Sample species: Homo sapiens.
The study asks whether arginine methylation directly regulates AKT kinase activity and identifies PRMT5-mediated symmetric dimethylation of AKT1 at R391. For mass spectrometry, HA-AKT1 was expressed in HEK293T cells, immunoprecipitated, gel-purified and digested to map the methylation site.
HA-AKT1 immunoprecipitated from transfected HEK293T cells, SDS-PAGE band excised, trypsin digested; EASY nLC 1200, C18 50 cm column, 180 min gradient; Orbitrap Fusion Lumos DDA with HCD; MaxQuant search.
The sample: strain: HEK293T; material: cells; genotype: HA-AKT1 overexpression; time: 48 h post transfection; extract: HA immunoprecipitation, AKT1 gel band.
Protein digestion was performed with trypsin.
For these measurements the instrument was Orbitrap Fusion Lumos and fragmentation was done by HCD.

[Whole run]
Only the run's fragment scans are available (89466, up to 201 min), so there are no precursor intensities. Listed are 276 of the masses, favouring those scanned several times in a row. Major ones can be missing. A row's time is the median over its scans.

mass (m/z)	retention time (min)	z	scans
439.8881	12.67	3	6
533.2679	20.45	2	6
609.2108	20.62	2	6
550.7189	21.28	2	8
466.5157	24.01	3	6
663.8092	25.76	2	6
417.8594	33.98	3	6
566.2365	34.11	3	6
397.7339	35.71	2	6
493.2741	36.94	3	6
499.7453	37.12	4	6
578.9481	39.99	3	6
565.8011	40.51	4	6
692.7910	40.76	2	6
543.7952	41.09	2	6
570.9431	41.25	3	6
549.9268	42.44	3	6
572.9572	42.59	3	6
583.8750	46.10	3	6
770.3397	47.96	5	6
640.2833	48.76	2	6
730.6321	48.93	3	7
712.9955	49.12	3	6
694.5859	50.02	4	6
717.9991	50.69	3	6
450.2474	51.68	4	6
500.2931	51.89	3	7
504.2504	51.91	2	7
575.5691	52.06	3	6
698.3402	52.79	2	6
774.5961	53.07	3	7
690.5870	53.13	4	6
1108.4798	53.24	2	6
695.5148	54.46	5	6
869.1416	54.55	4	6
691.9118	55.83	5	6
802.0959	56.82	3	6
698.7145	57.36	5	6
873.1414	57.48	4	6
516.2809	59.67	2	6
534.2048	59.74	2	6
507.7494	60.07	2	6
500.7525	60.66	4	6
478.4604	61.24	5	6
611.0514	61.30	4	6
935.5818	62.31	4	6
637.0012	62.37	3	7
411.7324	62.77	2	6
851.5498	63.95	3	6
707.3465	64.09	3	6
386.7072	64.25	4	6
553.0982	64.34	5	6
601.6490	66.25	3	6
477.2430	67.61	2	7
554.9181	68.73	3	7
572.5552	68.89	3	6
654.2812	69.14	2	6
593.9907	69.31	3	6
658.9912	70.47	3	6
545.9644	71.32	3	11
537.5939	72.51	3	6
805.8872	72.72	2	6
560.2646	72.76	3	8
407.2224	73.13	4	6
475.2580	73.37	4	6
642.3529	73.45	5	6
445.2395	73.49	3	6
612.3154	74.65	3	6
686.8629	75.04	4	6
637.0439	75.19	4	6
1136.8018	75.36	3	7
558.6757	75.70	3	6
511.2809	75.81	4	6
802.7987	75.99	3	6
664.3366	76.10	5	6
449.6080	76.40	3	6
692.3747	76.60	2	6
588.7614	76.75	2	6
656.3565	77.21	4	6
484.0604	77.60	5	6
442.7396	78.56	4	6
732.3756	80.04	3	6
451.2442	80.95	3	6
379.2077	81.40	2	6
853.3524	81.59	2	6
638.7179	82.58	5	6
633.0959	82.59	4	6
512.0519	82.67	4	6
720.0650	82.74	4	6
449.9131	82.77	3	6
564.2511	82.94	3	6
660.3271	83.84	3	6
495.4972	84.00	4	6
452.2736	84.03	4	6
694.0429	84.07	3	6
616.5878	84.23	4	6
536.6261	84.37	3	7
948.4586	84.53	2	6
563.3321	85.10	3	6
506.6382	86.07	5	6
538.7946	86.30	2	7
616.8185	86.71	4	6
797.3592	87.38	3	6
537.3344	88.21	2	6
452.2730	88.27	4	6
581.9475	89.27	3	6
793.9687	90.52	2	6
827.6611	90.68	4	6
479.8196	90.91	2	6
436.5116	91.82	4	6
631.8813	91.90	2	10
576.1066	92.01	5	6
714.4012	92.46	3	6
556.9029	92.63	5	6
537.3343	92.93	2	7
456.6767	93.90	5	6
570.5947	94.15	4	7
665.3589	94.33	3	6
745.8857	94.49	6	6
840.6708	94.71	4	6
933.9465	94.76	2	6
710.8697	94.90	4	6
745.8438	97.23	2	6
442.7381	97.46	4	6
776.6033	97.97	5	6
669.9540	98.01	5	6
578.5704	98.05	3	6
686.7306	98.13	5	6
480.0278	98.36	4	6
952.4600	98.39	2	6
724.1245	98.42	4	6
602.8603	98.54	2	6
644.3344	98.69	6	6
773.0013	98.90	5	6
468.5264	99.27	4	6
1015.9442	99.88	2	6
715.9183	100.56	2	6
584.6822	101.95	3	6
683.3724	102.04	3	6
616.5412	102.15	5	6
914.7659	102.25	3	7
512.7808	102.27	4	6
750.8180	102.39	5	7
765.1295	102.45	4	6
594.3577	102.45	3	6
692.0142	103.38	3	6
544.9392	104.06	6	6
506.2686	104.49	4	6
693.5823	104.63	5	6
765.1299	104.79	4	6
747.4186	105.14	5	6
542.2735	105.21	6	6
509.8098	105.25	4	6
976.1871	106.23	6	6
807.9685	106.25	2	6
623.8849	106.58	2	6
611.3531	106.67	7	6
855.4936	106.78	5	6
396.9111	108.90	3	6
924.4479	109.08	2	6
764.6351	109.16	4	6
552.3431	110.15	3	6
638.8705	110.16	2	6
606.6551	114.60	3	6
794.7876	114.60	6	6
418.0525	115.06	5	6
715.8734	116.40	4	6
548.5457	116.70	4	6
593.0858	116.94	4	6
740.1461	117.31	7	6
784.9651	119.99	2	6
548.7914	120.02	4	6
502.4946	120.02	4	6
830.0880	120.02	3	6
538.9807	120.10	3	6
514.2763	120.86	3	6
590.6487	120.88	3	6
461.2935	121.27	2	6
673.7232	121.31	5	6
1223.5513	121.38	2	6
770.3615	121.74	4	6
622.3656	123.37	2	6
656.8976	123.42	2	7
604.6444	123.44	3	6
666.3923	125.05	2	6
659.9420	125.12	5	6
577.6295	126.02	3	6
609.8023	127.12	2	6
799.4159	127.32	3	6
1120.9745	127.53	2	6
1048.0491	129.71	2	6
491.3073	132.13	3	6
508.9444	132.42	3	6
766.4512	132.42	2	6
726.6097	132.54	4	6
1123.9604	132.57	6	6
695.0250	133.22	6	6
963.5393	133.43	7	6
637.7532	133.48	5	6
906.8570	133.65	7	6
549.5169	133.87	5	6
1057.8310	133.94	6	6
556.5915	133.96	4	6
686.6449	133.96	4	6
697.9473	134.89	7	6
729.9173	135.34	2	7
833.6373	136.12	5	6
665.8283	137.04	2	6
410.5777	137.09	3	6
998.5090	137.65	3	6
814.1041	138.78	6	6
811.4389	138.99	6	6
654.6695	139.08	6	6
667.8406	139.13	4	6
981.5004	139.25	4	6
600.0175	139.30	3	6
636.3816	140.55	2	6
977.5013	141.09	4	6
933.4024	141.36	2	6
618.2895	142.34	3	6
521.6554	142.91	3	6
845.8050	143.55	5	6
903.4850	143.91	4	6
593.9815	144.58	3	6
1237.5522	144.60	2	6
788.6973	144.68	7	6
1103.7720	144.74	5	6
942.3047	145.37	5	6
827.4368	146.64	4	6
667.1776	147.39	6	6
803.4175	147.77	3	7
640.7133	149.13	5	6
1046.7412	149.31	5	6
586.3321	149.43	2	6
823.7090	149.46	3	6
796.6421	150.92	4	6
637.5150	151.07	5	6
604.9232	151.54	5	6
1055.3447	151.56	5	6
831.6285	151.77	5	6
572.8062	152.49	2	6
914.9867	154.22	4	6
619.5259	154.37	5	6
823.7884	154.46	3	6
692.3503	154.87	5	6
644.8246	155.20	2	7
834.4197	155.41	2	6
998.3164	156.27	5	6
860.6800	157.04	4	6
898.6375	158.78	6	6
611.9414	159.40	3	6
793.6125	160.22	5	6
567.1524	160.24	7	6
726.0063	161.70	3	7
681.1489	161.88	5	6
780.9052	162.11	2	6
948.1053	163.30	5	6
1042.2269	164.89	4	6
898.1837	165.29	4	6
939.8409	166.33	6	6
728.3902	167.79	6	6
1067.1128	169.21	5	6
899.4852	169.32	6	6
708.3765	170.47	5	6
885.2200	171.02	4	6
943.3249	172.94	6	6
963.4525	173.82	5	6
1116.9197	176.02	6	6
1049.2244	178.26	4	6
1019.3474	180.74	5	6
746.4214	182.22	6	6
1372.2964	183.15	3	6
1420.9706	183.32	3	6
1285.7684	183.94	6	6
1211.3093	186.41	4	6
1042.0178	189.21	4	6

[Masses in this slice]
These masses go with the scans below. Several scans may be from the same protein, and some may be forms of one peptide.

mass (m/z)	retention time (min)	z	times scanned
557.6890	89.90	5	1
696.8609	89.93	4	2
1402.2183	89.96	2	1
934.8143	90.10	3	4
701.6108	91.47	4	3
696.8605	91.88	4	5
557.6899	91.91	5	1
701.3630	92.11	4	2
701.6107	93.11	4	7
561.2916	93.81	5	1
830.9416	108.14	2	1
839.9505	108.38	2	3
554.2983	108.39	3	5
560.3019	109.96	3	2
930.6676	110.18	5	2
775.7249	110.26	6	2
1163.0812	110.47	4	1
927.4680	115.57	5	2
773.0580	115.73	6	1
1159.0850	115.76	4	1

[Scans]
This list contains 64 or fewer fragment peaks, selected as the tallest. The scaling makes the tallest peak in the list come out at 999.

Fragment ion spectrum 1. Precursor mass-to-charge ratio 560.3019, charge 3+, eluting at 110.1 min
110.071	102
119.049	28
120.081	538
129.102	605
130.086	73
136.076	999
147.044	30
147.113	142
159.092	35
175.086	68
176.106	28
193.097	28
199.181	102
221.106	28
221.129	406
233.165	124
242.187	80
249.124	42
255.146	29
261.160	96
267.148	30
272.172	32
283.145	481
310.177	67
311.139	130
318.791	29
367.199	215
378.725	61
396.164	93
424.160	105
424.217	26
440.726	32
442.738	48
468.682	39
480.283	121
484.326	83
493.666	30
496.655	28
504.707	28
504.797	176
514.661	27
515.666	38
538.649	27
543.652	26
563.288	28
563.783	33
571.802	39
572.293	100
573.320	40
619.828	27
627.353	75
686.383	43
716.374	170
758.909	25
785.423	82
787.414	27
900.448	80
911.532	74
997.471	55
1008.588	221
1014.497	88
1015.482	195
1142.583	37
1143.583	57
Putative peptide: YFLLKNDGTFIGYK
How sure: 0.99
Source protein: RAC-alpha serine/threonine-protein kinase (AKT1, P31749)
Annotation: 120.081 is F immonium; 129.102 is y1-H2O; 130.086 is y1-NH3; 136.076 is Y immonium; 147.113 is y1; 221.129 is internal-TF-CO; 233.165 is internal-FL-CO; 242.187 is internal-LK; 249.124 is internal-TF; 261.160 is internal-FL; 283.145 is a2; 310.177 is y2; 311.139 is b2; 367.199 is y3; 424.217 is b3; 480.283 is y4; 563.288 is y10-NH3++; 571.802 is y10++; 619.828 is y11-NH3++; 627.353 is y5; 785.423 is y7; 900.448 is y8; 997.471 is y9-NH3; 1014.497 is y9; 1142.583 is y10

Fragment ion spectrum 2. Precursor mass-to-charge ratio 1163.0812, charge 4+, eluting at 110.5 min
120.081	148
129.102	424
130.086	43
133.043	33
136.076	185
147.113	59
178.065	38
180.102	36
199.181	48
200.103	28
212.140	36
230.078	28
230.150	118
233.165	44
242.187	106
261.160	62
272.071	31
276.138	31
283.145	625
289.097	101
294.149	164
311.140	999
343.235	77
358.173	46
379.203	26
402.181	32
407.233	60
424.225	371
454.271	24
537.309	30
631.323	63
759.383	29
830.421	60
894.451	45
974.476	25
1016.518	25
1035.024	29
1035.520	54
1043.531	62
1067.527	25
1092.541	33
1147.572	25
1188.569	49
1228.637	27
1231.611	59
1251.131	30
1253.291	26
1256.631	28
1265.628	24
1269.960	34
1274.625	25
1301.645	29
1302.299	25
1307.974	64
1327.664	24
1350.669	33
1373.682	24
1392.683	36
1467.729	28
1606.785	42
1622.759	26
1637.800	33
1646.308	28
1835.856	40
Compared with scan 1, the neutral mass is about 2970.41 Da heavier. The peaks in common include that scan's b2, b3 and y1.
Putative peptide: YFLLKNDGTFIGYKERPQDVDQREAPLNNFSVAQC[Carbamidomethyl]QLM[Oxidation]K
How sure: 0.60
Source protein: RAC-alpha serine/threonine-protein kinase (AKT1, P31749), if the peptide is right
Annotation: 120.081 is F immonium; 129.102 is y1-H2O; 130.086 is y1-NH3; 133.043 is C(cam) immonium; 136.076 is Y immonium; 147.113 is y1; 200.103 is internal-AQ; 230.078 is internal-ND; 230.150 is y2-CH4SO; 233.165 is internal-FL-CO; 242.187 is internal-LK; 261.160 is internal-FL; 276.138 is y2-H2O; 283.145 is a2; 289.097 is internal-QC[Carbamidomethyl]; 294.149 is y2; 311.140 is b2; 343.235 is y3-CH4SO; 358.173 is internal-KND; 402.181 is internal-C[Carbamidomethyl]QL; 407.233 is y3; 424.225 is b3; 537.309 is b4; 631.323 is y5-CH4SO; 759.383 is y6-CH4SO; 830.421 is y7-CH4SO; 1016.518 is y9-CH4SO; 1035.520 is b9-NH3

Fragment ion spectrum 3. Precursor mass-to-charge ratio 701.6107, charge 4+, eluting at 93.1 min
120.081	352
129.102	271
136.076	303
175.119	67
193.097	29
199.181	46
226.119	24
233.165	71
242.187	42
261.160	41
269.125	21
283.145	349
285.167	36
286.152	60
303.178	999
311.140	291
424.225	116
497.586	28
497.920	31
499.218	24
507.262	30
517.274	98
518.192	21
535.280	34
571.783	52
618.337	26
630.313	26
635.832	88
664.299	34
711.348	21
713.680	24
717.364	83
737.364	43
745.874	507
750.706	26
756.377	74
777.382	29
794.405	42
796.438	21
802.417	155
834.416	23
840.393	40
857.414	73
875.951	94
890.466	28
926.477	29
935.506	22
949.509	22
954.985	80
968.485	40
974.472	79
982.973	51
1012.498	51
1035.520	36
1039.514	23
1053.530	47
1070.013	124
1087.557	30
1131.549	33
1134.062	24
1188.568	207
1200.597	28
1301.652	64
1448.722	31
Against scan 1, the neutral mass is about 1124.53 Da heavier. The peaks in common include that scan's b2 and b3. Moved by the same mass, divided by the ion's charge: scan 1's y10++ to 1134.062 (y19++ here).
Putative peptide: YFLLKN[Deamidated]DGTFIGYKERPQDVDQR
How sure: 0.99
Source protein: RAC-alpha serine/threonine-protein kinase (AKT1, P31749)
Annotation: 120.081 is F immonium; 136.076 is Y immonium; 175.119 is y1; 226.119 is internal-PQ; 233.165 is internal-FL-CO; 242.187 is internal-LK; 261.160 is internal-FL; 283.145 is a2; 285.167 is y2-H2O; 286.152 is y2-NH3; 303.178 is y2; 311.140 is b2; 424.225 is b3; 497.586 is y12+++; 497.920 is y12+++ iso1; 507.262 is y8++; 517.274 is y4; 535.280 is y13+++; 571.783 is y9++; 635.832 is y10++; 713.680 is y18+++; 717.364 is y11++; 737.364 is y12-NH3++; 745.874 is y12++; 756.377 is y19+++; 802.417 is y13++; 834.416 is b21+++; 840.393 is y7-NH3; 857.414 is y7; 875.951 is y14++; 926.477 is y15++; 954.985 is y16++; 1012.498 is y17++; 1035.520 is b9-H2O; 1053.530 is b9; 1070.013 is y18++; 1134.062 is y19++; 1200.597 is b10

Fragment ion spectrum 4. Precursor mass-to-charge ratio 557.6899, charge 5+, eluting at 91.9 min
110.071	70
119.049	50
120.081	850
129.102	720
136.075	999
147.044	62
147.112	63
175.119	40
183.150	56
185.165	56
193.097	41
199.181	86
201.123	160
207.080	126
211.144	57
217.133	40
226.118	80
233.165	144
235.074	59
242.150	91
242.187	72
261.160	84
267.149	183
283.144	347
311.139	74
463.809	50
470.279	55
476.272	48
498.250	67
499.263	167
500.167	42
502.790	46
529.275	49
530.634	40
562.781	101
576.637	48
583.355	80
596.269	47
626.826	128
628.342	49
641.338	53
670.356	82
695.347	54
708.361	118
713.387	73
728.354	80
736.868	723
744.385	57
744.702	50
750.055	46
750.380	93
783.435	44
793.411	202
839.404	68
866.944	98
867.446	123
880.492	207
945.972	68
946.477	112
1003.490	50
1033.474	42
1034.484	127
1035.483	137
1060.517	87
Compared with scan 3, this peptide measures about 19.00 Da lighter. The peaks in common include scan 3's b2 and y1. Moved by the same mass, divided by the ion's charge: that scan's y18++ to 1060.517, y19+++ to 750.055.
Putative peptide: YFLLKNDGTFIGYKERPQDVD[Dehydrated]QR
How sure: 0.85
Source protein: RAC-alpha serine/threonine-protein kinase (AKT1, P31749)
Annotation: 120.081 is F immonium; 136.075 is Y immonium; 175.119 is y1; 226.118 is internal-PQ; 233.165 is internal-FL-CO; 242.187 is internal-LK; 261.160 is internal-FL; 283.144 is a2; 311.139 is b2; 498.250 is y8++; 499.263 is y4; 529.275 is y13+++; 562.781 is y9++; 626.826 is y10++; 708.361 is y11++; 728.354 is y12-NH3++; 736.868 is y12++; 750.055 is y19+++; 793.411 is y13++; 839.404 is y7; 866.944 is y14++; 867.446 is y14++ iso1; 945.972 is y16++; 946.477 is y16++ iso1; 1003.490 is y17++; 1060.517 is y18++

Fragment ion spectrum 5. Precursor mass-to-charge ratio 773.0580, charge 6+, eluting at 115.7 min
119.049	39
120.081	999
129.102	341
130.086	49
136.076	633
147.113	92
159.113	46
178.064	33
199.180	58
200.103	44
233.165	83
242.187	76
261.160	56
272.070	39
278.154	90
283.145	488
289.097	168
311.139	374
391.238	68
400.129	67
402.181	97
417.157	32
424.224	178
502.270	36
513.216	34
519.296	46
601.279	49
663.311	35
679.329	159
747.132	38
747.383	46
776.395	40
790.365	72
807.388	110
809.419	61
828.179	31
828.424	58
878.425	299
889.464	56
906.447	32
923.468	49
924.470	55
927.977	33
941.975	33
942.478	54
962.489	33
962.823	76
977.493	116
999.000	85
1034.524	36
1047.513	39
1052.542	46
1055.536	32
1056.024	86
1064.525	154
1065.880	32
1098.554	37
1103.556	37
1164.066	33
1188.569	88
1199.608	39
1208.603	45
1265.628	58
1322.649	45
Against scan 1, the neutral mass is about 2954.42 Da heavier. Recurring here: scan 1's b2, b3 and y1.
Putative peptide: YFLLKNDGTFIGYKERPQDVDQREAPLNNFSVAQC[Carbamidomethyl]QLMK
How sure: 0.90
Source protein: RAC-alpha serine/threonine-protein kinase (AKT1, P31749)
Annotation: 120.081 is F immonium; 129.102 is y1-H2O; 130.086 is y1-NH3; 136.076 is Y immonium; 147.113 is y1; 200.103 is internal-AQ; 233.165 is internal-FL-CO; 242.187 is internal-LK; 261.160 is internal-FL; 278.154 is y2; 283.145 is a2; 289.097 is internal-QC[Carbamidomethyl]; 311.139 is b2; 391.238 is y3; 402.181 is internal-C[Carbamidomethyl]QL; 417.157 is internal-QC[Carbamidomethyl]Q; 424.224 is b3; 502.270 is y4-NH3; 519.296 is y4; 679.329 is y5; 790.365 is y6-NH3; 807.388 is y6; 878.425 is y7; 977.493 is y8; 1034.524 is y26+++; 1052.542 is b9; 1064.525 is y9; 1103.556 is b28+++; 1199.608 is b10

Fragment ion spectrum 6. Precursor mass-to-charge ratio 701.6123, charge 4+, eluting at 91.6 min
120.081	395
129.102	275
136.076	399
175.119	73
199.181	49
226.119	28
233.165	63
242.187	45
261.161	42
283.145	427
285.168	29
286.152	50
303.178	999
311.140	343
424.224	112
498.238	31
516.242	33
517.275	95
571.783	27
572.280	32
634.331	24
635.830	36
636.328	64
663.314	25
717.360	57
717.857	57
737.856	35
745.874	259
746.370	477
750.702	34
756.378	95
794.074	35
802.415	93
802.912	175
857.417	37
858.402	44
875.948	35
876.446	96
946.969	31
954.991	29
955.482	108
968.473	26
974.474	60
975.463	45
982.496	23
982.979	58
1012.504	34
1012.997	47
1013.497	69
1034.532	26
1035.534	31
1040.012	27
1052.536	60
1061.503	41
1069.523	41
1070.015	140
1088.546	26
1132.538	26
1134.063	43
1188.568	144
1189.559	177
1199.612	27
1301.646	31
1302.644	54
The same precursor as scan 3. A modification may sit on another residue here, which would move the fragments between the two sites. The peaks in common include scan 3's b2, b3, y1, y2, y4, y18++, y19++ and y19+++.
Putative peptide: YFLLKNDGTFIGYKERPQ[Deamidated]DVDQR
How sure: 0.85
Source protein: RAC-alpha serine/threonine-protein kinase (AKT1, P31749)
Annotation: 120.081 is F immonium; 136.076 is Y immonium; 175.119 is y1; 233.165 is internal-FL-CO; 242.187 is internal-LK; 261.161 is internal-FL; 283.145 is a2; 285.168 is y2-H2O; 286.152 is y2-NH3; 303.178 is y2; 311.140 is b2; 424.224 is b3; 517.275 is y4; 572.280 is y9++; 636.328 is y10++; 717.857 is y11++; 737.856 is y12-NH3++; 746.370 is y12++; 756.378 is y19+++; 794.074 is y20+++; 802.912 is y13++; 858.402 is y7; 876.446 is y14++; 946.969 is y16-NH3++; 955.482 is y16++; 1012.997 is y17++; 1013.497 is y17++ iso1; 1034.532 is b9-H2O; 1035.534 is b9-NH3; 1052.536 is b9; 1061.503 is y18-NH3++; 1070.015 is y18++; 1134.063 is y19++; 1199.612 is b10

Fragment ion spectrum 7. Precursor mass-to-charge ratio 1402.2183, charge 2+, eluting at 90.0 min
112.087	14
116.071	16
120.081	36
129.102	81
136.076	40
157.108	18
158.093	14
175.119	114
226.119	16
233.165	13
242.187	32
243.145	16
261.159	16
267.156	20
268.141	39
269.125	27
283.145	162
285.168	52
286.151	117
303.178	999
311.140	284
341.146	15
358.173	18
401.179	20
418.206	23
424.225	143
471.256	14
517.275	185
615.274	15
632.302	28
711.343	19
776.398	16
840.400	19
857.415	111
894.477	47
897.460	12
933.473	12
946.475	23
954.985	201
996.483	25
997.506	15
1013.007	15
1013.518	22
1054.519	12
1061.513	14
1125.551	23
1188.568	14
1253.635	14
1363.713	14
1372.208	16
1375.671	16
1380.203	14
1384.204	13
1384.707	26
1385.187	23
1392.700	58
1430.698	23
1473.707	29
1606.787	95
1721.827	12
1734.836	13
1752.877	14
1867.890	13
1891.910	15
Putative peptide: YFLLKNDGTFIGYKERPQDVDQR picked at isotope +1
How sure: 0.90
Source protein: RAC-alpha serine/threonine-protein kinase (AKT1, P31749)
Annotation: 112.087 is R-NH3 immonium; 120.081 is F immonium; 136.076 is Y immonium; 157.108 is y1-H2O; 158.093 is y1-NH3; 175.119 is y1; 226.119 is internal-PQ; 233.165 is internal-FL-CO; 242.187 is internal-LK; 243.145 is internal-KN; 261.159 is internal-FL; 283.145 is a2; 285.168 is y2-H2O; 286.151 is y2-NH3; 303.178 is y2; 311.140 is b2; 341.146 is internal-PQD; 358.173 is internal-KND; 401.179 is y3-NH3; 418.206 is y3; 424.225 is b3; 471.256 is internal-LKND; 517.275 is y4; 615.274 is y5-NH3; 632.302 is y5; 857.415 is y7; 894.477 is b7; 946.475 is y16-NH3++; 954.985 is y16++; 996.483 is y8-NH3; 1013.518 is y8; 1253.635 is y10-NH3; 1473.707 is y12-NH3

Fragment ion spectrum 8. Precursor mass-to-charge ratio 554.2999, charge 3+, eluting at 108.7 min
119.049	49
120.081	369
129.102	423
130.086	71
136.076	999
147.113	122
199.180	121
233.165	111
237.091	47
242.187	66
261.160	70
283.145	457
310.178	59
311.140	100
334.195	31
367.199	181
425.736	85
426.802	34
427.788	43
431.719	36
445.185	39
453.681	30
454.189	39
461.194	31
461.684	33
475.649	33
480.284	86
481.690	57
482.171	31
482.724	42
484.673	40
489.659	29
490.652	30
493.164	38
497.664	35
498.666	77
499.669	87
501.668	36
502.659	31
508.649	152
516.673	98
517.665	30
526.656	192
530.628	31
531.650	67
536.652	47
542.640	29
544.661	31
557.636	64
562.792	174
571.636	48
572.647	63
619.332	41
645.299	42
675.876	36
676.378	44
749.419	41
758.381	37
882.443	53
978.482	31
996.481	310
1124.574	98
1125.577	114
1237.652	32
Relative to scan 1, the neutral mass is about 18.01 Da lighter. The peaks in common include scan 1's b2, y1, y2, y3 and y4. Moved by the same mass, divided by the ion's charge: scan 1's y8 to 882.443, y9 to 996.481, y10 to 1124.574, y10++ to 562.792.
Putative peptide: YFLLKND[Dehydrated]GTFIGYK
How sure: 0.70
Not ruled out: YFLLKNDGT[Dehydrated]FIGYK 0.15
Same sequence; the site is what is uncertain.
Source protein: RAC-alpha serine/threonine-protein kinase (AKT1, P31749)
Annotation (best match): 120.081 is F immonium; 129.102 is y1-H2O; 130.086 is y1-NH3; 136.076 is Y immonium; 147.113 is y1; 233.165 is internal-FL-CO; 242.187 is internal-LK; 261.160 is internal-FL; 283.145 is a2; 310.178 is y2; 311.140 is b2; 367.199 is y3; 480.284 is y4; 562.792 is y10++; 619.332 is y11++; 675.876 is y12++; 676.378 is y12++ iso1; 749.419 is y13++; 882.443 is y8; 978.482 is y9-H2O; 996.481 is y9; 1124.574 is y10; 1125.577 is y10 iso1; 1237.652 is y11

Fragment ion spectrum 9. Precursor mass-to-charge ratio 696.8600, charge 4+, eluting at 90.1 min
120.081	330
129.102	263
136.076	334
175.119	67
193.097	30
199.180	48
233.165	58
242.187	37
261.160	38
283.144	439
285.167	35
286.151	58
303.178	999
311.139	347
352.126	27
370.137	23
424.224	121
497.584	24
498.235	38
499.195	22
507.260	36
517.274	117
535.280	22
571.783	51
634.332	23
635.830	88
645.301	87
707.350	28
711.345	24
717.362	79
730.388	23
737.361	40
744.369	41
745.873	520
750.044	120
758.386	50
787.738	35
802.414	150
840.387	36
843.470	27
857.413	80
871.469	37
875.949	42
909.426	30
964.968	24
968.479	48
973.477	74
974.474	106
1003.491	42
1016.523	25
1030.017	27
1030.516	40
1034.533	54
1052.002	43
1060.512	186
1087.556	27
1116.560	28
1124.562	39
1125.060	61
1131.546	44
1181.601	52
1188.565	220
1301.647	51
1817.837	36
The same neutral mass as scan 4, at another charge, but 2 min earlier. A modification may sit on another residue here, which would move the fragments between the two sites. Recurring here: scan 4's b2, y1, y17++, y18++ and y19+++.
Putative peptide: YFLLKND[Dehydrated]GTFIGYKERPQDVDQR
How sure: 0.70
Not ruled out: YFLLKNDGT[Dehydrated]FIGYKERPQDVDQR 0.20
Same sequence; the site is what is uncertain.
Source protein: RAC-alpha serine/threonine-protein kinase (AKT1, P31749)
Annotation (best match): 120.081 is F immonium; 136.076 is Y immonium; 175.119 is y1; 233.165 is internal-FL-CO; 242.187 is internal-LK; 261.160 is internal-FL; 283.144 is a2; 285.167 is y2-H2O; 286.151 is y2-NH3; 303.178 is y2; 311.139 is b2; 370.137 is internal-ND[Dehydrated]GT; 424.224 is b3; 497.584 is y12+++; 507.260 is y8++; 517.274 is y4; 535.280 is y13+++; 571.783 is y9++; 635.830 is y10++; 707.350 is y18+++; 717.362 is y11++; 737.361 is y12-NH3++; 745.873 is y12++; 750.044 is y19+++; 787.738 is y20+++; 802.414 is y13++; 840.387 is y7-NH3; 857.413 is y7; 875.949 is y14++; 1003.491 is y17++; 1016.523 is b9-H2O; 1034.533 is b9; 1052.002 is y18-NH3++; 1060.512 is y18++; 1124.562 is y19++; 1125.060 is y19++ iso1; 1181.601 is b10

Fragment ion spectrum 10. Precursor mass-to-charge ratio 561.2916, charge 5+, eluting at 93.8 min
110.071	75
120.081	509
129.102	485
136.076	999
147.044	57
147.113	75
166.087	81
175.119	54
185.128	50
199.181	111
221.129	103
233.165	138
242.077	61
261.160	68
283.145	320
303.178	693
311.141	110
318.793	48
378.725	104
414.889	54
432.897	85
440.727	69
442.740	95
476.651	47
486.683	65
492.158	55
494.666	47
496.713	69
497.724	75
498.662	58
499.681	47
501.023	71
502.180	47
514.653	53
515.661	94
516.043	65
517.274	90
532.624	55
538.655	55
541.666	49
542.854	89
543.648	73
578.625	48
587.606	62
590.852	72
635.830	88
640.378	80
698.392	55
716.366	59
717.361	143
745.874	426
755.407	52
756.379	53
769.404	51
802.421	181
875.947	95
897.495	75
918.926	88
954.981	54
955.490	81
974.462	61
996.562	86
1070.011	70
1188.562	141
Compared with scan 3, this peptide measures about 0.99 Da lighter. Recurring here: that scan's y2, y4, y10++, y11++, y12++, y13++, y14++ and y16++.
Putative peptide: YFLLKNDGTFIGYKERPQDVDQR
How sure: 0.90
Source protein: RAC-alpha serine/threonine-protein kinase (AKT1, P31749)
Annotation: 120.081 is F immonium; 136.076 is Y immonium; 175.119 is y1; 233.165 is internal-FL-CO; 261.160 is internal-FL; 283.145 is a2; 303.178 is y2; 311.141 is b2; 476.651 is y20^5; 517.274 is y4; 635.830 is y10++; 717.361 is y11++; 745.874 is y12++; 802.421 is y13++; 875.947 is y14++; 954.981 is y16++; 955.490 is y16++ iso1

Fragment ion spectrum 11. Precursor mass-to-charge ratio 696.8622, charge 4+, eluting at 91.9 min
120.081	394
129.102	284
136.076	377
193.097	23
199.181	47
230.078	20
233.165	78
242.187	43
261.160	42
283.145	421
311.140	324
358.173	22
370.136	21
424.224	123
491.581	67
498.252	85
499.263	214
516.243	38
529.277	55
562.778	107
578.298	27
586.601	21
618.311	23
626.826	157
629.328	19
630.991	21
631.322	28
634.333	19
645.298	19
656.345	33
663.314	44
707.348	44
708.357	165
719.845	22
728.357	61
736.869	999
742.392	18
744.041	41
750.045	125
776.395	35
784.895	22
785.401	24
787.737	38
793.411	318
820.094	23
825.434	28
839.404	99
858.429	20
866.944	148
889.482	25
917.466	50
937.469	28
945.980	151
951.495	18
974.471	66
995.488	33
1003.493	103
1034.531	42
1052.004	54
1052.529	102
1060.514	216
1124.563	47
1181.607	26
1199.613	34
Same neutral mass as scan 4, in a different charge state and at about the same time. Shared peaks include scan 4's y12++, y13++, y13+++, y14++, y16++, y17++, y18++ and y19+++.
Putative peptide: YFLLKNDGTFIGYKERPQDVD[Dehydrated]QR
How sure: 0.85
Source protein: RAC-alpha serine/threonine-protein kinase (AKT1, P31749)
Annotation: 120.081 is F immonium; 136.076 is Y immonium; 230.078 is internal-ND; 233.165 is internal-FL-CO; 242.187 is internal-LK; 261.160 is internal-FL; 283.145 is a2; 311.140 is b2; 358.173 is internal-KND; 424.224 is b3; 491.581 is y12+++; 498.252 is y8++; 499.263 is y4; 529.277 is y13+++; 562.778 is y9++; 578.298 is y14+++; 618.311 is y10-NH3++; 626.826 is y10++; 630.991 is y16+++; 631.322 is y16+++ iso1; 707.348 is y18+++; 708.357 is y11++; 728.357 is y12-NH3++; 736.869 is y12++; 750.045 is y19+++; 784.895 is y13-NH3++; 785.401 is y13-NH3++ iso1; 787.737 is y20+++; 793.411 is y13++; 825.434 is y21+++; 839.404 is y7; 858.429 is y14-NH3++; 866.944 is y14++; 917.466 is y15++; 937.469 is y16-NH3++; 945.980 is y16++; 951.495 is b8; 1003.493 is y17++; 1034.531 is b9-H2O; 1052.004 is y18-NH3++; 1060.514 is y18++; 1181.607 is b10-H2O; 1199.613 is b10

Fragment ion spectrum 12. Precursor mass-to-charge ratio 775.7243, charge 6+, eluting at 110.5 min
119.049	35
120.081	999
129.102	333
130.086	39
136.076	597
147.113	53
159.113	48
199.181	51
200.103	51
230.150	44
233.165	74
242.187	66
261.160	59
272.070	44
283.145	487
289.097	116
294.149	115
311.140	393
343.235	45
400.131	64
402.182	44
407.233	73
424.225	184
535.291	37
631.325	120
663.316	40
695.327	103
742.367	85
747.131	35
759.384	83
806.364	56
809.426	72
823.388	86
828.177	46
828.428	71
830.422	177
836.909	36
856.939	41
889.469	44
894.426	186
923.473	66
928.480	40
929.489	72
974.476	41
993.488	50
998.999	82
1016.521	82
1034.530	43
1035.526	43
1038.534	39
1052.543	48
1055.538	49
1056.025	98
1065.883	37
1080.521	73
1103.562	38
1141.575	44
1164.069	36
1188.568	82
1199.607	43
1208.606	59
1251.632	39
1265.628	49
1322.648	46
Relative to scan 5, this peptide measures about 16.00 Da heavier. Shared peaks include scan 5's b2, b3, b9, b10, b28+++ and y1. Shifted by that mass: that scan's y2 to 294.149, y3 to 407.233, y4 to 535.291, y5 to 695.327, y6 to 823.388.
Putative peptide: YFLLKNDGTFIGYKERPQDVDQREAPLNNFSVAQC[Carbamidomethyl]QLM[Oxidation]K
How sure: 0.90
Source protein: RAC-alpha serine/threonine-protein kinase (AKT1, P31749)
Annotation: 120.081 is F immonium; 129.102 is y1-H2O; 130.086 is y1-NH3; 136.076 is Y immonium; 147.113 is y1; 200.103 is internal-AQ; 230.150 is y2-CH4SO; 233.165 is internal-FL-CO; 242.187 is internal-LK; 261.160 is internal-FL; 283.145 is a2; 289.097 is internal-QC[Carbamidomethyl]; 294.149 is y2; 311.140 is b2; 343.235 is y3-CH4SO; 402.182 is internal-C[Carbamidomethyl]QL; 407.233 is y3; 424.225 is b3; 535.291 is y4; 631.325 is y5-CH4SO; 695.327 is y5; 759.384 is y6-CH4SO; 806.364 is y6-NH3; 823.388 is y6; 830.422 is y7-CH4SO; 894.426 is y7; 929.489 is y8-CH4SO; 993.488 is y8; 1016.521 is y9-CH4SO; 1034.530 is b9-H2O; 1035.526 is b9-NH3; 1052.543 is b9; 1080.521 is y9; 1103.562 is b28+++; 1141.575 is b29+++; 1199.607 is b10

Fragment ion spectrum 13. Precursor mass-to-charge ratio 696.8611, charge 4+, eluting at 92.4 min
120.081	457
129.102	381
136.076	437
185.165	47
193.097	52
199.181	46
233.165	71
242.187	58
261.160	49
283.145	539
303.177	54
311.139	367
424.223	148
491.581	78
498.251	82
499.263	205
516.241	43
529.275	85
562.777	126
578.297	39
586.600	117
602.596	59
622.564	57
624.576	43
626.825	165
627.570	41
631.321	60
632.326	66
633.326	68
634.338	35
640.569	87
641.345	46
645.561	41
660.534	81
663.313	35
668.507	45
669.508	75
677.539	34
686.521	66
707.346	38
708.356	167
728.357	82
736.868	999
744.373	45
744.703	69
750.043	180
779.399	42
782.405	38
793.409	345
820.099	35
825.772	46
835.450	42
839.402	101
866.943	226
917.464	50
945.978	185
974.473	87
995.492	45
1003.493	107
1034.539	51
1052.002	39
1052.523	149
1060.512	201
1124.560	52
Same neutral mass as scan 4, at another charge and at about the same time. Recurring here: that scan's y12++, y13++, y13+++, y14++, y16++, y17++, y18++ and y19+++.
Putative peptide: YFLLKNDGTFIGYKERPQDVD[Dehydrated]QR
How sure: 0.85
Source protein: RAC-alpha serine/threonine-protein kinase (AKT1, P31749)
Annotation: 120.081 is F immonium; 136.076 is Y immonium; 233.165 is internal-FL-CO; 242.187 is internal-LK; 261.160 is internal-FL; 283.145 is a2; 303.177 is y2; 311.139 is b2; 424.223 is b3; 491.581 is y12+++; 498.251 is y8++; 499.263 is y4; 529.275 is y13+++; 562.777 is y9++; 578.297 is y14+++; 626.825 is y10++; 707.346 is y18+++; 708.356 is y11++; 728.357 is y12-NH3++; 736.868 is y12++; 750.043 is y19+++; 793.409 is y13++; 839.402 is y7; 866.943 is y14++; 917.464 is y15++; 945.978 is y16++; 1003.493 is y17++; 1034.539 is b9-H2O; 1052.002 is y18-NH3++; 1060.512 is y18++

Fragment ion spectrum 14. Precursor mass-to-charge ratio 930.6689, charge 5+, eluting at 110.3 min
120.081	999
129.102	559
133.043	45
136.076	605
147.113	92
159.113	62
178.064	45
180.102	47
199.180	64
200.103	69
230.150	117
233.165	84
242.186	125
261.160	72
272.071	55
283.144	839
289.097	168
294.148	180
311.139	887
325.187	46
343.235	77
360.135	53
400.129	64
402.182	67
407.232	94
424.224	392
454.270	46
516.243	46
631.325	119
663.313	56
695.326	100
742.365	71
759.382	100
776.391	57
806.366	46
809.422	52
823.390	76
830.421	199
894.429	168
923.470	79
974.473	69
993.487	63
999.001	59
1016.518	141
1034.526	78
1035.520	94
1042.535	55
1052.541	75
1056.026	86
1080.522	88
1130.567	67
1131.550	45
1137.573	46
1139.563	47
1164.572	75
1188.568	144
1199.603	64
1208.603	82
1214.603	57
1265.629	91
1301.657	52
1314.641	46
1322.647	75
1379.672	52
Same neutral mass as scan 12, at another charge and at about the same time. Recurring here: scan 12's y1, y2, y3, y5, y6, y7, y8 and y9.
Putative peptide: YFLLKNDGTFIGYKERPQDVDQREAPLNNFSVAQC[Carbamidomethyl]QLM[Oxidation]K
How sure: 0.90
Source protein: RAC-alpha serine/threonine-protein kinase (AKT1, P31749)
Annotation: 120.081 is F immonium; 129.102 is y1-H2O; 133.043 is C(cam) immonium; 136.076 is Y immonium; 147.113 is y1; 200.103 is internal-AQ; 230.150 is y2-CH4SO; 233.165 is internal-FL-CO; 242.186 is internal-LK; 261.160 is internal-FL; 283.144 is a2; 289.097 is internal-QC[Carbamidomethyl]; 294.148 is y2; 311.139 is b2; 325.187 is internal-PLN; 343.235 is y3-CH4SO; 360.135 is internal-AQC[Carbamidomethyl]; 402.182 is internal-C[Carbamidomethyl]QL; 407.232 is y3; 424.224 is b3; 631.325 is y5-CH4SO; 695.326 is y5; 759.382 is y6-CH4SO; 823.390 is y6; 830.421 is y7-CH4SO; 894.429 is y7; 993.487 is y8; 1016.518 is y9-CH4SO; 1034.526 is b9-H2O; 1035.520 is b9-NH3; 1052.541 is b9; 1080.522 is y9; 1199.603 is b10

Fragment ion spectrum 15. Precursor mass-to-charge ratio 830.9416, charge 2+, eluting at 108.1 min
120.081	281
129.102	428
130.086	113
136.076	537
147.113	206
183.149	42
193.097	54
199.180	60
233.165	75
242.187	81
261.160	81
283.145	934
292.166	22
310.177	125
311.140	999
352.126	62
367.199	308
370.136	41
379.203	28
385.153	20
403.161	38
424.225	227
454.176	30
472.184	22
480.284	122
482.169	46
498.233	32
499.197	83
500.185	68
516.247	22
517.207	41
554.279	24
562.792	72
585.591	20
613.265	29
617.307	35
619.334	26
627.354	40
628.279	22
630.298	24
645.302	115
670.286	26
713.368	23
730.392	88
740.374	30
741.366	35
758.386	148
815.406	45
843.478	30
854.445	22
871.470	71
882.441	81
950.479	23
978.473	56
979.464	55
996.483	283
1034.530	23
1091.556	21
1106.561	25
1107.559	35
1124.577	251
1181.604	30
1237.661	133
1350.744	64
Relative to scan 1, the neutral mass is about 18.02 Da lighter. The peaks in common include scan 1's b2, b3, y1, y2, y3, y4 and y5. Moved by the same mass, divided by the ion's charge: that scan's y8 to 882.441, y9 to 996.483, y10 to 1124.577, y10++ to 562.792.
Putative peptide: YFLLKND[Dehydrated]GTFIGYK
How sure: 0.65
Not ruled out: YFLLKNDGT[Dehydrated]FIGYK 0.20
Same sequence; the site is what is uncertain.
Source protein: RAC-alpha serine/threonine-protein kinase (AKT1, P31749)
Annotation (best match): 120.081 is F immonium; 129.102 is y1-H2O; 130.086 is y1-NH3; 136.076 is Y immonium; 147.113 is y1; 233.165 is internal-FL-CO; 242.187 is internal-LK; 261.160 is internal-FL; 283.145 is a2; 292.166 is y2-H2O; 310.177 is y2; 311.140 is b2; 367.199 is y3; 370.136 is internal-ND[Dehydrated]GT; 403.161 is internal-D[Dehydrated]GTF; 424.225 is b3; 480.284 is y4; 554.279 is y10-NH3++; 562.792 is y10++; 619.334 is y11++; 627.354 is y5; 882.441 is y8; 978.473 is y9-H2O; 996.483 is y9; 1034.530 is b9; 1106.561 is y10-H2O; 1107.559 is y10-NH3; 1124.577 is y10; 1181.604 is b10; 1237.661 is y11; 1350.744 is y12

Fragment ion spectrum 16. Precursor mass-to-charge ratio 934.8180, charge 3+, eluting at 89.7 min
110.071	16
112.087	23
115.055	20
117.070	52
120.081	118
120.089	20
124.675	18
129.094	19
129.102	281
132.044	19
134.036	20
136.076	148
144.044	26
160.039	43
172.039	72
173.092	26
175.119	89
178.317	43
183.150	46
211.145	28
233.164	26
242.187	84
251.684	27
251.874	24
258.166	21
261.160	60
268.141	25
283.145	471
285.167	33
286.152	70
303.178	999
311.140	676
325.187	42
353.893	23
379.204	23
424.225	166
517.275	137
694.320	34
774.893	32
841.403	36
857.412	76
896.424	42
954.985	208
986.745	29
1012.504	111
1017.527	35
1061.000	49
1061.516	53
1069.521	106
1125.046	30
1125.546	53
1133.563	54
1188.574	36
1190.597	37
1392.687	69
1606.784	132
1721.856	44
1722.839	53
The same neutral mass as scan 10, at another charge, but 4 min earlier. The peaks in common include scan 10's b2, y1, y2, y4 and y16++.
Putative peptide: YFLLKNDGTFIGYKERPQDVDQR
How sure: 0.90
Source protein: RAC-alpha serine/threonine-protein kinase (AKT1, P31749)
Annotation: 112.087 is R-NH3 immonium; 120.081 is F immonium; 136.076 is Y immonium; 175.119 is y1; 233.164 is internal-FL-CO; 242.187 is internal-LK; 261.160 is internal-FL; 283.145 is a2; 285.167 is y2-H2O; 286.152 is y2-NH3; 303.178 is y2; 311.140 is b2; 424.225 is b3; 517.275 is y4; 857.412 is y7; 954.985 is y16++; 1012.504 is y17++; 1061.000 is y18-NH3++; 1069.521 is y18++; 1125.046 is y19-NH3++; 1125.546 is y19-NH3++ iso1; 1133.563 is y19++

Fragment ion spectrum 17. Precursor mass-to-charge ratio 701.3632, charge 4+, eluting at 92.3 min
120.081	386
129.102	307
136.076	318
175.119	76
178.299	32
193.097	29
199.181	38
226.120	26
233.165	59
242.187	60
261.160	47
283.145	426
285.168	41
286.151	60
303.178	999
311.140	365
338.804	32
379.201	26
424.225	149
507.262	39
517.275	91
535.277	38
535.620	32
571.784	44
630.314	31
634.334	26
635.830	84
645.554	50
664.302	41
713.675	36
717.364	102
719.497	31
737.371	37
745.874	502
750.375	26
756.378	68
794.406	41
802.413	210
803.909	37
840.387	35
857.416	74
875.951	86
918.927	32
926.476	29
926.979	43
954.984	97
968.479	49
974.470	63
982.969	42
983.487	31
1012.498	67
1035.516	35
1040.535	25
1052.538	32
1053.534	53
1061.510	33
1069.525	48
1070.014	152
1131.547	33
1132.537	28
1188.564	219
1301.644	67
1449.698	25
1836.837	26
Same neutral mass as scan 10, in a different charge state, but 2 min earlier. Recurring here: that scan's y2, y4, y10++, y11++, y12++, y13++, y14++ and y16++.
Putative peptide: YFLLKNDGTFIGYKERPQDVDQR
How sure: 0.99
Source protein: RAC-alpha serine/threonine-protein kinase (AKT1, P31749)
Annotation: 120.081 is F immonium; 136.076 is Y immonium; 175.119 is y1; 226.120 is internal-PQ; 233.165 is internal-FL-CO; 242.187 is internal-LK; 261.160 is internal-FL; 283.145 is a2; 285.168 is y2-H2O; 286.151 is y2-NH3; 303.178 is y2; 311.140 is b2; 424.225 is b3; 507.262 is y8++; 517.275 is y4; 535.277 is y13+++; 571.784 is y9++; 635.830 is y10++; 717.364 is y11++; 745.874 is y12++; 802.413 is y13++; 840.387 is y7-NH3; 857.416 is y7; 875.951 is y14++; 926.476 is y15++; 926.979 is y15++ iso1; 954.984 is y16++; 1012.498 is y17++; 1035.516 is b9-NH3; 1052.538 is b9; 1069.525 is y18++

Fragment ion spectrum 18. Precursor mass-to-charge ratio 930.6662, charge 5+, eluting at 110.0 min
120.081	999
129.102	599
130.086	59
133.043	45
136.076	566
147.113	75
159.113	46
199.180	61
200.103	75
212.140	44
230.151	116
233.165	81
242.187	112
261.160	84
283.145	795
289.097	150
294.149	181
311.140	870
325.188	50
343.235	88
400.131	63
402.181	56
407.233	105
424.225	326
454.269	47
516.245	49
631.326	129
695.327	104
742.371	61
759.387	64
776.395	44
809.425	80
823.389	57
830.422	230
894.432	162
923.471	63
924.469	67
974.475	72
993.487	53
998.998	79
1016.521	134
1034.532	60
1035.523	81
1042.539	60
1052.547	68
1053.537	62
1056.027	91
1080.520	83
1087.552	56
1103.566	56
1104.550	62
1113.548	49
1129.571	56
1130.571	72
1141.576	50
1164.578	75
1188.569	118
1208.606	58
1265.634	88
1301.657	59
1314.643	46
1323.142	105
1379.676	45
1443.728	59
Same neutral mass as scan 12, in a different charge state and at about the same time. The peaks in common include that scan's b29+++, y1, y2, y3, y5, y6, y8 and y9.
Putative peptide: YFLLKNDGTFIGYKERPQDVDQREAPLNNFSVAQC[Carbamidomethyl]QLM[Oxidation]K
How sure: 0.90
Source protein: RAC-alpha serine/threonine-protein kinase (AKT1, P31749)
Annotation: 120.081 is F immonium; 129.102 is y1-H2O; 130.086 is y1-NH3; 133.043 is C(cam) immonium; 136.076 is Y immonium; 147.113 is y1; 200.103 is internal-AQ; 230.151 is y2-CH4SO; 233.165 is internal-FL-CO; 242.187 is internal-LK; 261.160 is internal-FL; 283.145 is a2; 289.097 is internal-QC[Carbamidomethyl]; 294.149 is y2; 311.140 is b2; 325.188 is internal-PLN; 343.235 is y3-CH4SO; 402.181 is internal-C[Carbamidomethyl]QL; 407.233 is y3; 424.225 is b3; 631.326 is y5-CH4SO; 695.327 is y5; 759.387 is y6-CH4SO; 823.389 is y6; 830.422 is y7-CH4SO; 993.487 is y8; 1016.521 is y9-CH4SO; 1034.532 is b9-H2O; 1035.523 is b9-NH3; 1052.547 is b9; 1080.520 is y9; 1103.566 is b28+++; 1141.576 is b29+++

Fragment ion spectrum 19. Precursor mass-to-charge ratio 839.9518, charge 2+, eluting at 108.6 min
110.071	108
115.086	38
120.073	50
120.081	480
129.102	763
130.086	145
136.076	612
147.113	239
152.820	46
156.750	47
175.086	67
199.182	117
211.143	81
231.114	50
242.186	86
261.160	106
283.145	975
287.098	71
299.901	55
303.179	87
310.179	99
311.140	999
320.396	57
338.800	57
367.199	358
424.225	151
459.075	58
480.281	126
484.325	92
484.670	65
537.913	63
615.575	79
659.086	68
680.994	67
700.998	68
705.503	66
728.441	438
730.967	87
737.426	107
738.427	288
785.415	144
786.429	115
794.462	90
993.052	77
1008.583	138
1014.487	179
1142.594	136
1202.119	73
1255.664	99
The same neutral mass as scan 1, at another charge. Recurring here: scan 1's b3, y1, y2, y3, y4, y7, y9 and y10.
Putative peptide: YFLLKNDGTFIGYK
How sure: 0.99
Source protein: RAC-alpha serine/threonine-protein kinase (AKT1, P31749)
Annotation: 120.081 is F immonium; 129.102 is y1-H2O; 130.086 is y1-NH3; 136.076 is Y immonium; 147.113 is y1; 242.186 is internal-LK; 261.160 is internal-FL; 283.145 is a2; 287.098 is internal-NDG; 310.179 is y2; 311.140 is b2; 367.199 is y3; 424.225 is b3; 480.281 is y4; 785.415 is y7; 1014.487 is y9; 1142.594 is y10; 1255.664 is y11

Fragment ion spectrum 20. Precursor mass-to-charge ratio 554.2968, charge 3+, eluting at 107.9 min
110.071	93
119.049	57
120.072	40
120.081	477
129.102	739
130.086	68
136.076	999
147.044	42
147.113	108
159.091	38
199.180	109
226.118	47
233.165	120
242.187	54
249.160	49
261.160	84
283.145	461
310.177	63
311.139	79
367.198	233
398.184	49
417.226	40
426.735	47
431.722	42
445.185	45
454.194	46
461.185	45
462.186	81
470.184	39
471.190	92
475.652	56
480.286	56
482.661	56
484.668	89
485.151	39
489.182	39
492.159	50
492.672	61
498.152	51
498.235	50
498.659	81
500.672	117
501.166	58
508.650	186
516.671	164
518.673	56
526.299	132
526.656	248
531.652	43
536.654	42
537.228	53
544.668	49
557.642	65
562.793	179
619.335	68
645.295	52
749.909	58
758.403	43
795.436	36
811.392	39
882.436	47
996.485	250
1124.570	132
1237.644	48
Compared with scan 1, the neutral mass is about 18.02 Da lighter. Recurring here: that scan's b2, y1, y2, y3 and y4. Shifted by that mass, divided by the ion's charge: scan 1's y8 to 882.436, y9 to 996.485, y10 to 1124.570, y10++ to 562.793.
Putative peptide: YFLLKND[Dehydrated]GTFIGYK
How sure: 0.70
Not ruled out: YFLLKNDGT[Dehydrated]FIGYK 0.15
Same sequence; the site is what is uncertain.
Source protein: RAC-alpha serine/threonine-protein kinase (AKT1, P31749)
Annotation (best match): 120.081 is F immonium; 129.102 is y1-H2O; 130.086 is y1-NH3; 136.076 is Y immonium; 147.113 is y1; 233.165 is internal-FL-CO; 242.187 is internal-LK; 261.160 is internal-FL; 283.145 is a2; 310.177 is y2; 311.139 is b2; 367.198 is y3; 480.286 is y4; 562.793 is y10++; 619.335 is y11++; 882.436 is y8; 996.485 is y9; 1124.570 is y10; 1237.644 is y11

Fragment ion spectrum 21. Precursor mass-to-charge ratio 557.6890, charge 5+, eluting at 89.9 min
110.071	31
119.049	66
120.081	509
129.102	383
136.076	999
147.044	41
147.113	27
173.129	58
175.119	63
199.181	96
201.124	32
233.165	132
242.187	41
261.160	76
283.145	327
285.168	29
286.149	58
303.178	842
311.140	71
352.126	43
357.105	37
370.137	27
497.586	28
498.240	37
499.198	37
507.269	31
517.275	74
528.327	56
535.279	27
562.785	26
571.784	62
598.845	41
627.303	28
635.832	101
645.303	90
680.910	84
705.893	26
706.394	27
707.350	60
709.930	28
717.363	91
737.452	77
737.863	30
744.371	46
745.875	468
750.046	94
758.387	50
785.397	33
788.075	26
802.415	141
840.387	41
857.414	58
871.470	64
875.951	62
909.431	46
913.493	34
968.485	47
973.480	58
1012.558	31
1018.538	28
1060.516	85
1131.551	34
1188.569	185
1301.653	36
Same precursor as scan 4, but 2 min earlier. A modification may sit on another residue here, which would move the fragments between the two sites. Recurring here: scan 4's b2, y1, y18++ and y19+++.
Putative peptide: YFLLKND[Dehydrated]GTFIGYKERPQDVDQR
How sure: 0.70
Not ruled out: YFLLKNDGT[Dehydrated]FIGYKERPQDVDQR 0.20
Same sequence; the site is what is uncertain.
Source protein: RAC-alpha serine/threonine-protein kinase (AKT1, P31749)
Annotation (best match): 120.081 is F immonium; 136.076 is Y immonium; 175.119 is y1; 233.165 is internal-FL-CO; 242.187 is internal-LK; 261.160 is internal-FL; 283.145 is a2; 285.168 is y2-H2O; 286.149 is y2-NH3; 303.178 is y2; 311.140 is b2; 370.137 is internal-ND[Dehydrated]GT; 497.586 is y12+++; 517.275 is y4; 535.279 is y13+++; 571.784 is y9++; 635.832 is y10++; 707.350 is y18+++; 717.363 is y11++; 745.875 is y12++; 750.046 is y19+++; 802.415 is y13++; 840.387 is y7-NH3; 857.414 is y7; 875.951 is y14++; 1060.516 is y18++

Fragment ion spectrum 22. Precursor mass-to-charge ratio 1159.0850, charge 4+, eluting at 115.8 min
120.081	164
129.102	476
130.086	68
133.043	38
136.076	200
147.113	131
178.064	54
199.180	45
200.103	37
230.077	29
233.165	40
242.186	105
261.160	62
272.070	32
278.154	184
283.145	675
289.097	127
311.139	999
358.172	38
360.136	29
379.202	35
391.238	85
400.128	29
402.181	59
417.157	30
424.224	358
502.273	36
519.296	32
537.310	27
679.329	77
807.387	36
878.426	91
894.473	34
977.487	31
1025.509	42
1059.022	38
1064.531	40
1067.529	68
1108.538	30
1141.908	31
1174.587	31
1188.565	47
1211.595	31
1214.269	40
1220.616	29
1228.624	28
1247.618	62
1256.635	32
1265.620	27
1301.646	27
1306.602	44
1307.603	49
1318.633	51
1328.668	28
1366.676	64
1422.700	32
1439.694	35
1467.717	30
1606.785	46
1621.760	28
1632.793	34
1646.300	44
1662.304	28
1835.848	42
The same neutral mass as scan 5, at another charge and at about the same time. Recurring here: scan 5's y2, y3, y4, y5, y6, y7, y8 and y9.
Putative peptide: YFLLKNDGTFIGYKERPQDVDQREAPLNNFSVAQC[Carbamidomethyl]QLMK
How sure: 0.98
Source protein: RAC-alpha serine/threonine-protein kinase (AKT1, P31749)
Annotation: 120.081 is F immonium; 129.102 is y1-H2O; 130.086 is y1-NH3; 133.043 is C(cam) immonium; 136.076 is Y immonium; 147.113 is y1; 200.103 is internal-AQ; 230.077 is internal-ND; 233.165 is internal-FL-CO; 242.186 is internal-LK; 261.160 is internal-FL; 278.154 is y2; 283.145 is a2; 289.097 is internal-QC[Carbamidomethyl]; 311.139 is b2; 358.172 is internal-KND; 360.136 is internal-AQC[Carbamidomethyl]; 391.238 is y3; 402.181 is internal-C[Carbamidomethyl]QL; 417.157 is internal-QC[Carbamidomethyl]Q; 424.224 is b3; 502.273 is y4-NH3; 519.296 is y4; 537.310 is b4; 679.329 is y5; 807.387 is y6; 878.426 is y7; 894.473 is b7; 977.487 is y8; 1059.022 is y18-NH3++; 1064.531 is y9; 1067.529 is y18++; 1174.587 is y20++; 1211.595 is y10; 1422.700 is y24++; 1439.694 is y12; 1632.793 is y27++

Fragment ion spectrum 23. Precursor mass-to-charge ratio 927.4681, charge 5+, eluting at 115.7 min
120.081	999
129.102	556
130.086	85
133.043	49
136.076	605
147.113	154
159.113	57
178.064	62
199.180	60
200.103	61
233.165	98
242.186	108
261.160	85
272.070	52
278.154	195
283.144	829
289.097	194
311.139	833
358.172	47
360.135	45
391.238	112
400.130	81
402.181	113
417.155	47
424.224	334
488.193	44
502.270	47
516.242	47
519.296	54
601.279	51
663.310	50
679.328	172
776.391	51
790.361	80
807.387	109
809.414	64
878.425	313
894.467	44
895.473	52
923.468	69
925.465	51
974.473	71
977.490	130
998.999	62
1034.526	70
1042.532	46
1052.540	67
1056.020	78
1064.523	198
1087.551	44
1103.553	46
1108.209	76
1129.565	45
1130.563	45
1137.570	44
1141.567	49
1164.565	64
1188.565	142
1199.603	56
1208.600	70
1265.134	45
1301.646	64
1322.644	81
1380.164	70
The same neutral mass as scan 5, in a different charge state and at about the same time. Recurring here: scan 5's y3, y4, y5, y6, y7, y8, y9 and y26+++.
Putative peptide: YFLLKNDGTFIGYKERPQDVDQREAPLNNFSVAQC[Carbamidomethyl]QLMK
How sure: 0.99
Source protein: RAC-alpha serine/threonine-protein kinase (AKT1, P31749)
Annotation: 120.081 is F immonium; 129.102 is y1-H2O; 130.086 is y1-NH3; 133.043 is C(cam) immonium; 136.076 is Y immonium; 147.113 is y1; 200.103 is internal-AQ; 233.165 is internal-FL-CO; 242.186 is internal-LK; 261.160 is internal-FL; 278.154 is y2; 283.144 is a2; 289.097 is internal-QC[Carbamidomethyl]; 311.139 is b2; 358.172 is internal-KND; 360.135 is internal-AQC[Carbamidomethyl]; 391.238 is y3; 402.181 is internal-C[Carbamidomethyl]QL; 417.155 is internal-QC[Carbamidomethyl]Q; 424.224 is b3; 488.193 is internal-AQC[Carbamidomethyl]Q; 502.270 is y4-NH3; 519.296 is y4; 679.328 is y5; 790.361 is y6-NH3; 807.387 is y6; 878.425 is y7; 894.467 is b7; 895.473 is b15++; 977.490 is y8; 1034.526 is y26+++; 1052.540 is b9; 1064.523 is y9; 1103.553 is b28+++; 1141.567 is b29+++; 1199.603 is b10

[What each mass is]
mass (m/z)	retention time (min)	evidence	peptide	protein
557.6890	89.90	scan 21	YFLLKND[Dehydrated]GTFIGYKERPQDVDQR (site uncertain)	AKT1
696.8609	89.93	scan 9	YFLLKND[Dehydrated]GTFIGYKERPQDVDQR (site uncertain)	AKT1
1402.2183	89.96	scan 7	YFLLKNDGTFIGYKERPQDVDQR picked at isotope +1	AKT1
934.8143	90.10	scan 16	YFLLKNDGTFIGYKERPQDVDQR	AKT1
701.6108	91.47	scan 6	YFLLKNDGTFIGYKERPQ[Deamidated]DVDQR	AKT1
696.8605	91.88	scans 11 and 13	YFLLKNDGTFIGYKERPQDVD[Dehydrated]QR	AKT1
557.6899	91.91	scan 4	YFLLKNDGTFIGYKERPQDVD[Dehydrated]QR	AKT1
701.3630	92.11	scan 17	YFLLKNDGTFIGYKERPQDVDQR	AKT1
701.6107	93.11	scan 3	YFLLKN[Deamidated]DGTFIGYKERPQDVDQR	AKT1
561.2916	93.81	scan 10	YFLLKNDGTFIGYKERPQDVDQR	AKT1
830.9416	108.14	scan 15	YFLLKND[Dehydrated]GTFIGYK (site uncertain)	AKT1
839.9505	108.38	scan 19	YFLLKNDGTFIGYK	AKT1
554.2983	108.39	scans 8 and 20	YFLLKND[Dehydrated]GTFIGYK (site uncertain)	AKT1
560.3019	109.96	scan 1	YFLLKNDGTFIGYK	AKT1
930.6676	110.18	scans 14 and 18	YFLLKNDGTFIGYKERPQDVDQREAPLNNFSVAQC[Carbamidomethyl]QLM[Oxidation]K	AKT1
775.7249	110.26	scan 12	YFLLKNDGTFIGYKERPQDVDQREAPLNNFSVAQC[Carbamidomethyl]QLM[Oxidation]K	AKT1
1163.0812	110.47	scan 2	YFLLKNDGTFIGYKERPQDVDQREAPLNNFSVAQC[Carbamidomethyl]QLM[Oxidation]K (uncertain)	AKT1, if the peptide is right
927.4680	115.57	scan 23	YFLLKNDGTFIGYKERPQDVDQREAPLNNFSVAQC[Carbamidomethyl]QLMK	AKT1
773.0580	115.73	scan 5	YFLLKNDGTFIGYKERPQDVDQREAPLNNFSVAQC[Carbamidomethyl]QLMK	AKT1
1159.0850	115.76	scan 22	YFLLKNDGTFIGYKERPQDVDQREAPLNNFSVAQC[Carbamidomethyl]QLMK	AKT1

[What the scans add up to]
- Scans 1, 3, 4, 5, 6, 7, 8, 9, 10, 11, 12, 13, 14, 15, 16, 17, 18, 19, 20, 21, 22 and 23: 3 peptides of RAC-alpha serine/threonine-protein kinase (AKT1, P31749). These scans cover residues 26-64 of its 480 residues. Scan 2 may belong here too.